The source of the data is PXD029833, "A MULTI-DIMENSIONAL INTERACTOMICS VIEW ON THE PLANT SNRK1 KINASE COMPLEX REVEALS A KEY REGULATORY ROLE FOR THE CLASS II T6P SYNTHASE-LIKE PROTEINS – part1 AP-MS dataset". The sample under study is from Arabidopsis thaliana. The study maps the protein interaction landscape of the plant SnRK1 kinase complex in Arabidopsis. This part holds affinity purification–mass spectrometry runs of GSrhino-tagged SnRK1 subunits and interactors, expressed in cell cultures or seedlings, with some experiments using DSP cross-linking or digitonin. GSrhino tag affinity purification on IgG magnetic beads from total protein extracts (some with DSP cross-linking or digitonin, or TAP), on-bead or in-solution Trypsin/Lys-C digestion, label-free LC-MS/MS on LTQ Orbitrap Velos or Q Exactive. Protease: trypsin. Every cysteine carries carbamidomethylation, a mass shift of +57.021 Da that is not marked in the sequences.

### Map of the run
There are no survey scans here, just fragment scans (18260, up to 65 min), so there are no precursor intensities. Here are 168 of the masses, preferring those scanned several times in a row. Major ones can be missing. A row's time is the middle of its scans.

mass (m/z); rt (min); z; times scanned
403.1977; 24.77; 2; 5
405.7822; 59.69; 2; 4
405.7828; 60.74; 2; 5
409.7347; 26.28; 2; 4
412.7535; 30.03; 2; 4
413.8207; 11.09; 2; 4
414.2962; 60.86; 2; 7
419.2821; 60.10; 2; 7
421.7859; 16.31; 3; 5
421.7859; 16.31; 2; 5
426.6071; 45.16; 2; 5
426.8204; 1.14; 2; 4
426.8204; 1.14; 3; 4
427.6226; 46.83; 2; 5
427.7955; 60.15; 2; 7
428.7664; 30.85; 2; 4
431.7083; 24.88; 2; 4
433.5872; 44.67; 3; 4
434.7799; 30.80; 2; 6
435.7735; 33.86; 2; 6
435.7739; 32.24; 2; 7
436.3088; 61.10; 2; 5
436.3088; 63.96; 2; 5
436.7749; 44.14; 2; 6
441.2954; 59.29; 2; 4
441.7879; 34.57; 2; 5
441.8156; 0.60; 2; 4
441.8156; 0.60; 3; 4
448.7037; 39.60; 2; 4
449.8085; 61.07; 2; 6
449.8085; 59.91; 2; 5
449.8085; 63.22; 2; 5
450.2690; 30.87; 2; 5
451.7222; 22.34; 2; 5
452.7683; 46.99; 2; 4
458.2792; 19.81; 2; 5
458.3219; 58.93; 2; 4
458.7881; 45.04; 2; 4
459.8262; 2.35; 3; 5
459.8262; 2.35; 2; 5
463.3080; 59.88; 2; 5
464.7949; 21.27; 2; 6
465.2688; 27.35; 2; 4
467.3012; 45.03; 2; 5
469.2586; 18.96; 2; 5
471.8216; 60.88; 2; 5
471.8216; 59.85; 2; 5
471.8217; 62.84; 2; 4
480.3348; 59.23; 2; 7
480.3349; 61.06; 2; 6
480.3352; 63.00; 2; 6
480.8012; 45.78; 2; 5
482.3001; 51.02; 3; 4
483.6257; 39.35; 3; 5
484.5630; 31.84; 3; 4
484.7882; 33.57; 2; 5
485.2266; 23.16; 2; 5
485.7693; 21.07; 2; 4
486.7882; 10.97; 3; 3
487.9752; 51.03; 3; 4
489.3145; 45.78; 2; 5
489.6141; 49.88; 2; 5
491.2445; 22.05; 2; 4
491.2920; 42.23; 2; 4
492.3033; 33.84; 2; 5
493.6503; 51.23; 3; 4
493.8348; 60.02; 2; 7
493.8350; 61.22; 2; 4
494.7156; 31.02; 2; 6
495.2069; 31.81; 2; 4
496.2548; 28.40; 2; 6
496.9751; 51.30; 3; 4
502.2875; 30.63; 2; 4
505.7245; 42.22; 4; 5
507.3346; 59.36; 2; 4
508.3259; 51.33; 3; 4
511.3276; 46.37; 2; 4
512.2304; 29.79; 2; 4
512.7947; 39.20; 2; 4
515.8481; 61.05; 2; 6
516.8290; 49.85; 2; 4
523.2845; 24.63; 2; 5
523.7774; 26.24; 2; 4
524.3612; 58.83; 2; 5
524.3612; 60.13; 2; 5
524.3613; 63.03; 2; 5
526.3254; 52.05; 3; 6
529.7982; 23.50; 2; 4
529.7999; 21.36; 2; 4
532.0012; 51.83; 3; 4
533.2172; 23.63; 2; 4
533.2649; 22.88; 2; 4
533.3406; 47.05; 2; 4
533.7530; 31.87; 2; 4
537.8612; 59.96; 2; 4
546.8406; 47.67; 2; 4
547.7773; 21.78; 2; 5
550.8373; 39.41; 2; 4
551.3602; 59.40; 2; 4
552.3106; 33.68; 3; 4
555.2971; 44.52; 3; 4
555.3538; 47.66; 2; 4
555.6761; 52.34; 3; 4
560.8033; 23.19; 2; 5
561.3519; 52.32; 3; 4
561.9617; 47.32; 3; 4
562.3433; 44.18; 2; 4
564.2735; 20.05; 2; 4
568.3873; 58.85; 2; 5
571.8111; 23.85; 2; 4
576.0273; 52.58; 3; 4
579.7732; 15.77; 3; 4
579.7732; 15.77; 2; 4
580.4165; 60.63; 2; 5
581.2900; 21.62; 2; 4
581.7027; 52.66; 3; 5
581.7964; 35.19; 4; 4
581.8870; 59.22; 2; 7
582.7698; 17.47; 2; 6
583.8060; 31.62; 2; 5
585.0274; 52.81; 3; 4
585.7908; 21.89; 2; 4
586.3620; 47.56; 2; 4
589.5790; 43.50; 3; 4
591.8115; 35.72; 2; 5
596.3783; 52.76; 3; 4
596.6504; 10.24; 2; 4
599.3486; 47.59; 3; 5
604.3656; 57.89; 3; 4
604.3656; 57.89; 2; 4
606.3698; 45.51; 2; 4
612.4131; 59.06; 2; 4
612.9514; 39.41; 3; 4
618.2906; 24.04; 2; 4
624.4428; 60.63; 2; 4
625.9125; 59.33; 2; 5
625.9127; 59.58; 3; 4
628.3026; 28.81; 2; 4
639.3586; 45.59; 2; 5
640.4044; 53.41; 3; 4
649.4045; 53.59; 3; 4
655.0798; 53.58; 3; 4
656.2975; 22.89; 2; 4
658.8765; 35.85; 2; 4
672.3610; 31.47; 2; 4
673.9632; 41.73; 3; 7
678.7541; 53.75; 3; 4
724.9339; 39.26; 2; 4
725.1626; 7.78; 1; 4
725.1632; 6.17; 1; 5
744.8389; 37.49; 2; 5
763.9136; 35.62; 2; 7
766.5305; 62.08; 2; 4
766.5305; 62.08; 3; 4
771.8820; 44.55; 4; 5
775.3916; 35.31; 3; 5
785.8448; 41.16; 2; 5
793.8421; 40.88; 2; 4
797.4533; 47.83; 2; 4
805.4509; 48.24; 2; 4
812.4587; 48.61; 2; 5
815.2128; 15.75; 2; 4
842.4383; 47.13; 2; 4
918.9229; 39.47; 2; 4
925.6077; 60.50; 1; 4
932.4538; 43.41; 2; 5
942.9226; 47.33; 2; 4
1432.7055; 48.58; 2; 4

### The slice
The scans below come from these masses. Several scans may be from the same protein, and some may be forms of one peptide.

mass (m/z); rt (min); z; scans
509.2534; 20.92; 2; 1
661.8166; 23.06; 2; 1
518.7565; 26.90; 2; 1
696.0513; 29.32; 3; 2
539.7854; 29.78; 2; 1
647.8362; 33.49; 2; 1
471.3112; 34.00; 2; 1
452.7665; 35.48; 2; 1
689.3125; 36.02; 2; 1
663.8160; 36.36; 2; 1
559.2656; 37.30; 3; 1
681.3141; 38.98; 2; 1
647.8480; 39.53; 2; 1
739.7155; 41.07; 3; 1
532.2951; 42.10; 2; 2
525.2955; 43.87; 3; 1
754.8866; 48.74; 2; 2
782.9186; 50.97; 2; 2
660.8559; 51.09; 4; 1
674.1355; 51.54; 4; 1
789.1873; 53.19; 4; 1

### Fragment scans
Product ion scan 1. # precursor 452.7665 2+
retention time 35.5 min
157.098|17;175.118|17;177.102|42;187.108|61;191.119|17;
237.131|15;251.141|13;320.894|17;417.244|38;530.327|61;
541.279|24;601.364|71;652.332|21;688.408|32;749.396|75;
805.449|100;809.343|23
Peak assignments: 417.244 y5, 530.327 y6, 601.364 y7, 805.449 y9, 157.098 b2
Best candidate: VGFALGGGVK (prob. 99%)
Source protein: KIN17-like protein (KIN17, Q9ZVU5)

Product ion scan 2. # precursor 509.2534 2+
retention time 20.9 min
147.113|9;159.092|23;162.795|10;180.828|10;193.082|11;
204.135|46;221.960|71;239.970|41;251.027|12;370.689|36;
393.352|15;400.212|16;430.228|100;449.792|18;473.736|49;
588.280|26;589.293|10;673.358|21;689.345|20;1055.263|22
Peak assignments: 147.113 y1, 204.135 y2, 430.228 y4, 673.358 y6, 473.736 y8++, 588.280 b5, 159.092 immonium W
Best candidate: ASWKDPEGK (prob. 99%)
Source protein: Peptidyl-prolyl cis-trans isomerase Pin1 (PIN1, Q9SL42)

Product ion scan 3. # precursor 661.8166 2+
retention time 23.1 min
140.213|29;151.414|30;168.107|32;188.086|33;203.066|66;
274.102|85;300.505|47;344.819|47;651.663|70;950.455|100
Peak assignments: 950.455 y8, 203.066 b2, 274.102 b3
Best candidate: SDAVEAMESQKK (prob. 90%)
Source protein: Probable ATP synthase 24 kDa subunit, mitochondrial (At2g21870, Q9SJ12)

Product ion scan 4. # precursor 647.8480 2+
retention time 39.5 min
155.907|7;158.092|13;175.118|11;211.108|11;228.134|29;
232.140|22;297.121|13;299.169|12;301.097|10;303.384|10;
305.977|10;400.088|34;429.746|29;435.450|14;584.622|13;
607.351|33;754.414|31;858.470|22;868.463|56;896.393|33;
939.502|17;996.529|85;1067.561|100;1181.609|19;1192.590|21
Peak assignments: 175.118 y1, 232.140 y2, 607.351 y5, 754.414 y6, 868.463 y7, 939.502 y8, 996.529 y9, 1067.561 y10, 1181.609 y11, 228.134 b2, 299.169 b3, 158.092 y1-NH3, 211.108 b2-NH3
Best candidate: INAGANFYIVGR (prob. 99%)
Source protein: ATP sulfurylase 1, chloroplastic (APS1, Q9LIK9) (or a close relative)

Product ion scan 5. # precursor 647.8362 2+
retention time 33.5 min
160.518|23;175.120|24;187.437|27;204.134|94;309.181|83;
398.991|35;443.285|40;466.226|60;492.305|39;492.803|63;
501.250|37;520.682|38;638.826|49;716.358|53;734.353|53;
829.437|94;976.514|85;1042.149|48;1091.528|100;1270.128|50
Peak assignments: 204.134 y2, 466.226 y4, 716.358 b6, 829.437 b7, 976.514 b8, 1091.528 b9, 638.826 precursor-H2O++
Best candidate: RTSEELIFDGK (prob. 90%)
Source protein: Putative ribosomal large subunit pseudouridine synthase SVR1, chloroplastic (SVR1, Q8L960)

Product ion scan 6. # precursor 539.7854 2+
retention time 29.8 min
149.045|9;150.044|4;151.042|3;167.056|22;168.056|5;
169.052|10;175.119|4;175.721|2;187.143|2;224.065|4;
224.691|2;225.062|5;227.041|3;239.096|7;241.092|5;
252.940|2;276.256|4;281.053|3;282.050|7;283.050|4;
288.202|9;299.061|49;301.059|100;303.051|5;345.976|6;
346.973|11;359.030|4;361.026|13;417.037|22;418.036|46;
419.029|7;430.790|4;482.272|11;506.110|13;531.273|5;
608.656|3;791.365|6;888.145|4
Peak assignments: no ion series assigned
Best candidate: unassigned

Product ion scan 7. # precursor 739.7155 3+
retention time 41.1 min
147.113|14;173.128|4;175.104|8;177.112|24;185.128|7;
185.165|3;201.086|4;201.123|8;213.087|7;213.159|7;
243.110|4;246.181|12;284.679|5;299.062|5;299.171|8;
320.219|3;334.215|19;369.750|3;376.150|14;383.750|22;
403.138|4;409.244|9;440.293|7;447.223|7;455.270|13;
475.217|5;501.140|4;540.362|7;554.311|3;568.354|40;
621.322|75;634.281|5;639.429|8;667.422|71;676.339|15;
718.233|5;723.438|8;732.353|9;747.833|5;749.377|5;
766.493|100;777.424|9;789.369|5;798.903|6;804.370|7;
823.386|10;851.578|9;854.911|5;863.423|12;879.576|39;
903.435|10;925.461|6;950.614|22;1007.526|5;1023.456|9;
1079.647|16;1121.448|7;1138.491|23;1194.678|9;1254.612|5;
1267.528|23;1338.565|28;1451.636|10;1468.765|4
Peak assignments: 147.113 y1, 246.181 y2, 409.244 y3, 621.322 y5, 749.377 y6, 863.423 y7, 1023.456 y8, 1138.491 y9, 1267.528 y10, 1338.565 y11, 1451.636 y12, 455.270 b4, 568.354 b5, 284.679 b5++, 667.422 b6, 334.215 b6++, 766.493 b7, 383.750 b7++, 879.576 b8, 440.293 b8++, 950.614 b9, 1079.647 b10, 1194.678 b11, 1468.765 b13, 798.903 b14++, 732.353 y6-NH3, 1121.448 y9-NH3, 540.362 a5, 639.429 a6, 851.578 a8, 185.128 internal LA, 185.165 internal LV-CO, 201.086 internal AE, 213.087 internal PD, 213.159 internal LV, 243.110 internal NQ, 299.171 internal VAQ, 376.150 internal PDY, 403.138 internal CNQ, 475.217 internal PDYV
Best candidate: RVAQLVVLAEDCNQPDYVK (prob. 99%)
Source protein: Small ribosomal subunit protein eS12z (RPS12A, Q9S9P1)

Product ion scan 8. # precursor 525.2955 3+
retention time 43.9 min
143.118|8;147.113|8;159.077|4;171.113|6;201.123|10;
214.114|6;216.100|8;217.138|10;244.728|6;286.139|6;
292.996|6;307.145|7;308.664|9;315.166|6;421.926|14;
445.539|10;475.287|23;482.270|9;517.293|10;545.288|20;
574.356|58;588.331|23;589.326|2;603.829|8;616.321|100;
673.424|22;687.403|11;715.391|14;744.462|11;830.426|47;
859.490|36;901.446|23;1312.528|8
Peak assignments: 147.113 y1, 475.287 y4, 574.356 y5, 673.424 y6, 744.462 y7, 859.490 y8, 545.288 b5, 616.321 b6, 308.664 b6++, 715.391 b7, 830.426 b8, 517.293 a5, 588.331 a6, 143.118 internal GI-CO, 171.113 internal GI, 201.123 internal IS, 216.100 internal TN, 286.139 internal AVD, 315.166 internal VTN
Best candidate: RGISMAVDAVVTNLK (prob. 99%)
Source protein: Chaperonin CPN60, mitochondrial (CPN60, P29197)

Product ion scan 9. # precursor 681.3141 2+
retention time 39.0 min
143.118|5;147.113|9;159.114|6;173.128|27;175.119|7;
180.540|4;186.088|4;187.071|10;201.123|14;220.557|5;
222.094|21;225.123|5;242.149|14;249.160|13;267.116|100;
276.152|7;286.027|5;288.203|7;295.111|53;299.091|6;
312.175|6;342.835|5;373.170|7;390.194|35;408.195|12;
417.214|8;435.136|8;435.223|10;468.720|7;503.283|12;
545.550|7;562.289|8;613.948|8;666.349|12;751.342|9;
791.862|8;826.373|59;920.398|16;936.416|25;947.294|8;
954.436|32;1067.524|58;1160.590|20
Peak assignments: 147.113 y1, 276.152 y2, 390.194 y3, 503.283 y4, 666.349 y5, 826.373 y6, 954.436 y7, 1067.524 y8, 295.111 b2, 408.195 b3, 373.170 y3-NH3, 936.416 y7-H2O, 468.720 y7-H2O++, 267.116 a2, 242.149 internal LQ
Best candidate: MYLQCYINEK (prob. 99%)
Source protein: H/ACA ribonucleoprotein complex subunit 3-like protein (At2g20490, Q93XX8)

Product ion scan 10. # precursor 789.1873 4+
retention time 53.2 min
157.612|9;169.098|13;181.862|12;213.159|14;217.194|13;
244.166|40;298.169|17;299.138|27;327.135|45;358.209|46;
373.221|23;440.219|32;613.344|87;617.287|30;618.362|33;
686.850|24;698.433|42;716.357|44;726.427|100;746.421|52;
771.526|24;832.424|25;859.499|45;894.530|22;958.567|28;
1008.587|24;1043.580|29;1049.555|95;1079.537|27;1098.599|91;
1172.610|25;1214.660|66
Peak assignments: 244.166 y2, 358.209 y3, 618.362 y5, 746.421 y6, 859.499 y7, 958.567 y8, 1214.660 y21++, 613.344 b6, 726.427 b7, 1098.599 b20++, 298.169 b6-H2O++, 698.433 a7, 169.098 internal PA, 213.159 internal VI
Best candidate: RVGVNSIPAIEEVNIFKDDVVIQFINPK (prob. 90%)
Source protein: Nascent polypeptide-associated complex subunit beta (At1g73230, Q9CAT7)

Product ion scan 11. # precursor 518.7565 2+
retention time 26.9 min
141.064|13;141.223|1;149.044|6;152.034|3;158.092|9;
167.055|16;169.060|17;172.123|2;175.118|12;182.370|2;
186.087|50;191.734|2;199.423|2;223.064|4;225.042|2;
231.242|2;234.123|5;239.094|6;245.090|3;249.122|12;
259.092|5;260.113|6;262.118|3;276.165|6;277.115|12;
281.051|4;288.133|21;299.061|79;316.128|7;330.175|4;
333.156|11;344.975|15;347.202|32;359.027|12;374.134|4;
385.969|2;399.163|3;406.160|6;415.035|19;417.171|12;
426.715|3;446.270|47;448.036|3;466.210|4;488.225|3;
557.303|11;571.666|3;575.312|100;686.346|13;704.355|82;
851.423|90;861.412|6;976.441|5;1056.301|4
Peak assignments: 175.118 y1, 276.165 y2, 347.202 y3, 446.270 y4, 575.312 y5, 704.355 y6, 851.423 y7, 186.087 b2, 333.156 b3, 330.175 y3-NH3, 557.303 y5-H2O, 686.346 y6-H2O, 169.060 b2-NH3, 316.128 b3-NH3, 158.092 a2, 234.123 internal NF-CO, 249.122 internal FE-CO, 259.092 internal EE, 262.118 internal NF, 277.115 internal FE, 406.160 internal FEE
Best candidate: ANFEEVATR (prob. 99%)
Source protein: Peptidyl-prolyl cis-trans isomerase Pin1 (PIN1, Q9SL42)

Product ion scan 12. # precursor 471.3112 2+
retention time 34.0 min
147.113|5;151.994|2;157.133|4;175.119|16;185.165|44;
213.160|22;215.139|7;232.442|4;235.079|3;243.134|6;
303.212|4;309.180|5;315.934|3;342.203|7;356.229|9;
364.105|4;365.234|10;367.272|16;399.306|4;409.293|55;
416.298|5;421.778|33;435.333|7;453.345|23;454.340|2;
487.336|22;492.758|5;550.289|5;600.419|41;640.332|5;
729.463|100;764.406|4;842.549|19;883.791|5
Peak assignments: 175.119 y1, 303.212 y2, 416.298 y3, 487.336 y4, 600.419 y5, 729.463 y6, 365.234 y6++, 842.549 y7, 421.778 y7++, 213.160 b2, 342.203 b3, 356.229 y6-H2O++, 185.165 a2, 215.139 internal LE-CO, 243.134 internal LE
Best candidate: VLELALKR (prob. 99%)
Source protein: Chaperonin CPN60, mitochondrial (CPN60, P29197) (or a close relative)

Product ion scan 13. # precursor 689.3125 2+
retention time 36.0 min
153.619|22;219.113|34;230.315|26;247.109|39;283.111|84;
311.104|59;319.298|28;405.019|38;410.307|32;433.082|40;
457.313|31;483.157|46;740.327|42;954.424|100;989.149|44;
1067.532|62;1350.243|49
Against scan 9, the neutral mass is about 16.00 Da heavier. Recurring here: scan 9's y7 and y8. Moved by the same mass: that scan's b2 to 311.104.
Peak assignments: 954.424 y7, 1067.532 y8, 311.104 b2, 247.109 b2-CH4SO, 283.111 a2
Best candidate: M[+15.9949]YLQCYINEK (prob. 60%)
Source protein: H/ACA ribonucleoprotein complex subunit 3-like protein (At2g20490, Q93XX8), if the peptide is right

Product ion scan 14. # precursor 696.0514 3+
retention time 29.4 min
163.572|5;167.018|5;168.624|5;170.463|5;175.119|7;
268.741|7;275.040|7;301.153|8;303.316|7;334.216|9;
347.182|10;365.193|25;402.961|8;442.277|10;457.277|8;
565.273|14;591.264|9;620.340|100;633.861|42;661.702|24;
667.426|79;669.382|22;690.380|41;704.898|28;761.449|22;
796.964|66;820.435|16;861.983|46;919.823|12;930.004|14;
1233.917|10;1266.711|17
Peak assignments: 175.119 y1, 442.277 y4, 667.426 y6, 334.216 y6++, 1266.711 y12, 633.861 y12++, 669.382 y13++, 704.898 y14++, 761.449 y15++, 796.964 y16++, 930.004 y18++, 620.340 y18+++, 365.193 b3, 565.273 b5, 820.435 b8, 347.182 b3-H2O, 690.380 precursor-NH3+++
Best candidate: NLHEALAAPAESSKPKPGIR (prob. 99%)
Source protein: Protein METHYLENE BLUE SENSITIVITY 2 (MBS2, Q9FFD8)

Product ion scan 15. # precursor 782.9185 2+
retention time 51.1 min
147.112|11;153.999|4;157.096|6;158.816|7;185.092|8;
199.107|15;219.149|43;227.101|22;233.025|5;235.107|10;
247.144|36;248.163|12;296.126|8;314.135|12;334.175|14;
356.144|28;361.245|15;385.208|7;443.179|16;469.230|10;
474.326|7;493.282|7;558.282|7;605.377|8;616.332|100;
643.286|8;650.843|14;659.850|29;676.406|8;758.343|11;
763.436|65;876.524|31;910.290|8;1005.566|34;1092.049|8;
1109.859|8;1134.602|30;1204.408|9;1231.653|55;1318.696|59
Peak assignments: 147.112 y1, 248.163 y2, 361.245 y3, 474.326 y4, 605.377 y5, 676.406 y6, 763.436 y7, 876.524 y8, 1005.566 y9, 1134.602 y10, 1231.653 y11, 616.332 y11++, 1318.696 y12, 659.850 y12++, 247.144 b2, 334.175 b3, 650.843 y12-H2O++, 219.149 a2, 157.096 internal SP-CO, 185.092 internal SP, 199.107 internal PE-CO, 227.101 internal PE, 235.107 internal FS, 296.126 internal SPE-H2O, 314.135 internal SPE, 356.144 internal PEE, 443.179 internal SPEE, 469.230 internal PEEI
Best candidate: VFSPEEISAMILTK (prob. 99%)
Source protein: Heat shock 70 kDa protein BIP2 (BIP2, Q39043) (or a close relative)

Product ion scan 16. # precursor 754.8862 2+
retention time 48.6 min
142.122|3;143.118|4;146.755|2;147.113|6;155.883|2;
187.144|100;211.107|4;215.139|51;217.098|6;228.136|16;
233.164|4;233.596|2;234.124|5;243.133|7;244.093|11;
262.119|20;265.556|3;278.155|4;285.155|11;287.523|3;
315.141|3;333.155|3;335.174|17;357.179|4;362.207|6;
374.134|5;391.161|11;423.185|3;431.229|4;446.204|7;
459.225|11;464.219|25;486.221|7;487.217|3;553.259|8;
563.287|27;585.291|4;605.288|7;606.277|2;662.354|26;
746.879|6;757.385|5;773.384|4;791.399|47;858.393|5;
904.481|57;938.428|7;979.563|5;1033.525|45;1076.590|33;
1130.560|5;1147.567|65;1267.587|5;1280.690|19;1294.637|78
Peak assignments: 147.113 y1, 278.155 y2, 335.174 y3, 464.219 y4, 563.287 y5, 662.354 y6, 791.399 y7, 904.481 y8, 1033.525 y9, 1147.567 y10, 1294.637 y11, 215.139 b2, 362.207 b3, 605.288 b5, 446.204 y4-H2O, 773.384 y7-H2O, 459.225 b4-NH3, 187.144 a2, 234.124 internal FN-CO, 243.133 internal EL, 244.093 internal NE, 262.119 internal FN, 357.179 internal NEL, 391.161 internal FNE, 486.221 internal NELE
Best candidate: TLFNELEVVEGMK (prob. 99%)
Source protein: Chaperonin CPN60, mitochondrial (CPN60, P29197) (or a close relative)

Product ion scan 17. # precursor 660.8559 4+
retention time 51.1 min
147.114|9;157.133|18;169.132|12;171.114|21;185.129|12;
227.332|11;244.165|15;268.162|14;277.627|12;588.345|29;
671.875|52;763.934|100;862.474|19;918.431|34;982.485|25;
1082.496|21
Peak assignments: 147.114 y1, 244.165 y2, 671.875 y11++, 763.934 y13++, 171.114 b2, 918.431 b9, 157.133 internal AL-CO, 185.129 internal AL
Best candidate: VALFNSDGNPVAILSDIEIYKHPK (prob. 90%)
Source protein: ATP sulfurylase 1, chloroplastic (APS1, Q9LIK9)

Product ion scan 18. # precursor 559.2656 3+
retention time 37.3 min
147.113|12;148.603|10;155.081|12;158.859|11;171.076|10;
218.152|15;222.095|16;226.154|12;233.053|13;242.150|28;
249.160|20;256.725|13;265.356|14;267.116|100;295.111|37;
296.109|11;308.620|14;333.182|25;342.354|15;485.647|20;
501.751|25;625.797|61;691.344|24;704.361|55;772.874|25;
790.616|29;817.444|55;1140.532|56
Relative to scan 9, the neutral mass is about 314.16 Da heavier. Shared peaks include that scan's b2 and y1. Shifted by that mass: that scan's y3 to 704.361 (y6 here), y4 to 817.444 (y7 here), y6 to 1140.532 (y9 here).
Peak assignments: 147.113 y1, 333.182 y3, 704.361 y6, 817.444 y7, 1140.532 y9, 691.344 y11++, 772.874 y12++, 295.111 b2, 625.797 y10-H2O++, 267.116 a2, 242.150 internal LQ
Best candidate: MYLQCYINEKGEK (prob. 99%)
Source protein: H/ACA ribonucleoprotein complex subunit 3-like protein (At2g20490, Q93XX8)

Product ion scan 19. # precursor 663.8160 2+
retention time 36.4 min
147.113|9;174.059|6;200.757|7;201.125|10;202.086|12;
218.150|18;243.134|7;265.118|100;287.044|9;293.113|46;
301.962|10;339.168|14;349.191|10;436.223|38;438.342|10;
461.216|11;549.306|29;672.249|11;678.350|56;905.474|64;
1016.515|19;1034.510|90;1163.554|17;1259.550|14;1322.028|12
Peak assignments: 147.113 y1, 218.150 y2, 349.191 y3, 436.223 y4, 549.306 y5, 678.350 y6, 905.474 y8, 1034.510 y9, 1163.554 y10, 293.113 b2, 201.125 y2-NH3, 1016.515 y9-H2O, 265.118 a2, 243.134 internal LE
Best candidate: YEENLELSMAK (prob. 99%)
Source protein: Probable ATP synthase 24 kDa subunit, mitochondrial (At2g21870, Q9SJ12)

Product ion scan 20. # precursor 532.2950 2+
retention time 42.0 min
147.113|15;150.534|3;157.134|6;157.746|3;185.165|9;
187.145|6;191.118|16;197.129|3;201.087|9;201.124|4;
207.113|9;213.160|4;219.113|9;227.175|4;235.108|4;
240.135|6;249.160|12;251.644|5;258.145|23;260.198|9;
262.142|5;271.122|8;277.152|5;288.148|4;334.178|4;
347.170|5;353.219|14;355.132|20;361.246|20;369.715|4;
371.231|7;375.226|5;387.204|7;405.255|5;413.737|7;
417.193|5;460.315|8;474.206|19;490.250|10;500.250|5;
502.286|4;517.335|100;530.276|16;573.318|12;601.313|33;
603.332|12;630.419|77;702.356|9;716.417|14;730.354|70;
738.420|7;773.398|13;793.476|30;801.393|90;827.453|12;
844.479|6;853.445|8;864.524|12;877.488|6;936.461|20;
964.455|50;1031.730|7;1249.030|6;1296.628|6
Peak assignments: 147.113 y1, 262.142 y2, 375.226 y3, 490.250 y4, 603.332 y5, 716.417 y6, 844.479 y7, 219.113 b2, 347.170 b3, 827.453 y7-NH3, 413.737 y7-H2O++, 191.118 a2
Best candidate: AFQIIDLDK at M+1 (prob. 90%)
Source protein: Probable calcium-binding protein CML20 (CML20, O82659)

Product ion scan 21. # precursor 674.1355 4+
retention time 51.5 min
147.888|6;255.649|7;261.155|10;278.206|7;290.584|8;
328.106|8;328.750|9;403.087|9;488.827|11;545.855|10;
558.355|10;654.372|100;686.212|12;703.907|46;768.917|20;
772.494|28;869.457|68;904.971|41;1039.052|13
Peak assignments: 261.155 y2, 772.494 y7, 488.827 b8++, 654.372 b11++, 703.907 b12++, 869.457 b15++, 904.971 b16++, 1039.052 b19-NH3++
Best candidate: RQRPLLIVSEDVESDALATLILNK (prob. 90%)
Source protein: Chaperonin CPN60, mitochondrial (CPN60, P29197)

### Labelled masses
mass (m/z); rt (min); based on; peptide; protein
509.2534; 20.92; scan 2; ASWKDPEGK; PIN1
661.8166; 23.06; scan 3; SDAVEAMESQKK; At2g21870
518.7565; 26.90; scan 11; ANFEEVATR; PIN1
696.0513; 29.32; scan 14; NLHEALAAPAESSKPKPGIR; MBS2
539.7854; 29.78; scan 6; unknown; -
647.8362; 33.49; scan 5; RTSEELIFDGK; SVR1
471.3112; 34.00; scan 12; VLELALKR; CPN60 (or a close relative)
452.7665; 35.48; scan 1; VGFALGGGVK; KIN17
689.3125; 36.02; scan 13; M[+15.9949]YLQCYINEK (uncertain); At2g20490, if the peptide is right
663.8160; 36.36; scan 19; YEENLELSMAK; At2g21870
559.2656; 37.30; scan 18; MYLQCYINEKGEK; At2g20490
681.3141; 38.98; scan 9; MYLQCYINEK; At2g20490
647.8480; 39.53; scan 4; INAGANFYIVGR; APS1 (or a close relative)
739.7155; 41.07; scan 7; RVAQLVVLAEDCNQPDYVK; RPS12A
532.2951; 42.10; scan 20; AFQIIDLDK at M+1; CML20
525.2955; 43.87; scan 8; RGISMAVDAVVTNLK; CPN60
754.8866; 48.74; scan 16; TLFNELEVVEGMK; CPN60 (or a close relative)
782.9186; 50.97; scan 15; VFSPEEISAMILTK; BIP2 (or a close relative)
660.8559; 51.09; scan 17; VALFNSDGNPVAILSDIEIYKHPK; APS1
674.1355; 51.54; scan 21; RQRPLLIVSEDVESDALATLILNK; CPN60
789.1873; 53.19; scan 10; RVGVNSIPAIEEVNIFKDDVVIQFINPK; At1g73230

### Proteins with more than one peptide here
- Scans 2 and 11: 2 peptides of Peptidyl-prolyl cis-trans isomerase Pin1 (PIN1, Q9SL42). These scans cover residues 23-31 and 57-65 of its 119 residues.
- Scans 3 and 19: 2 peptides of Probable ATP synthase 24 kDa subunit, mitochondrial (At2g21870, Q9SJ12). These scans cover residues 190-200 and 208-219 of its 240 residues.
- Scans 4 and 17: 2 peptides of ATP sulfurylase 1, chloroplastic (APS1, Q9LIK9). These scans cover residues 152-175 and 339-350 of its 463 residues. 1 of the peptides could also come from a close relative.
- Scans 8, 12, 16 and 21: 4 peptides of Chaperonin CPN60, mitochondrial (CPN60, P29197). These scans cover residues 148-162, 212-224 and 266-296 of its 577 residues. 2 of the peptides could also come from a close relative.
- Scans 9 and 18: 2 peptides of H/ACA ribonucleoprotein complex subunit 3-like protein (At2g20490, Q93XX8). These scans cover residues 1-13 of its 64 residues. Scan 13 may belong here too.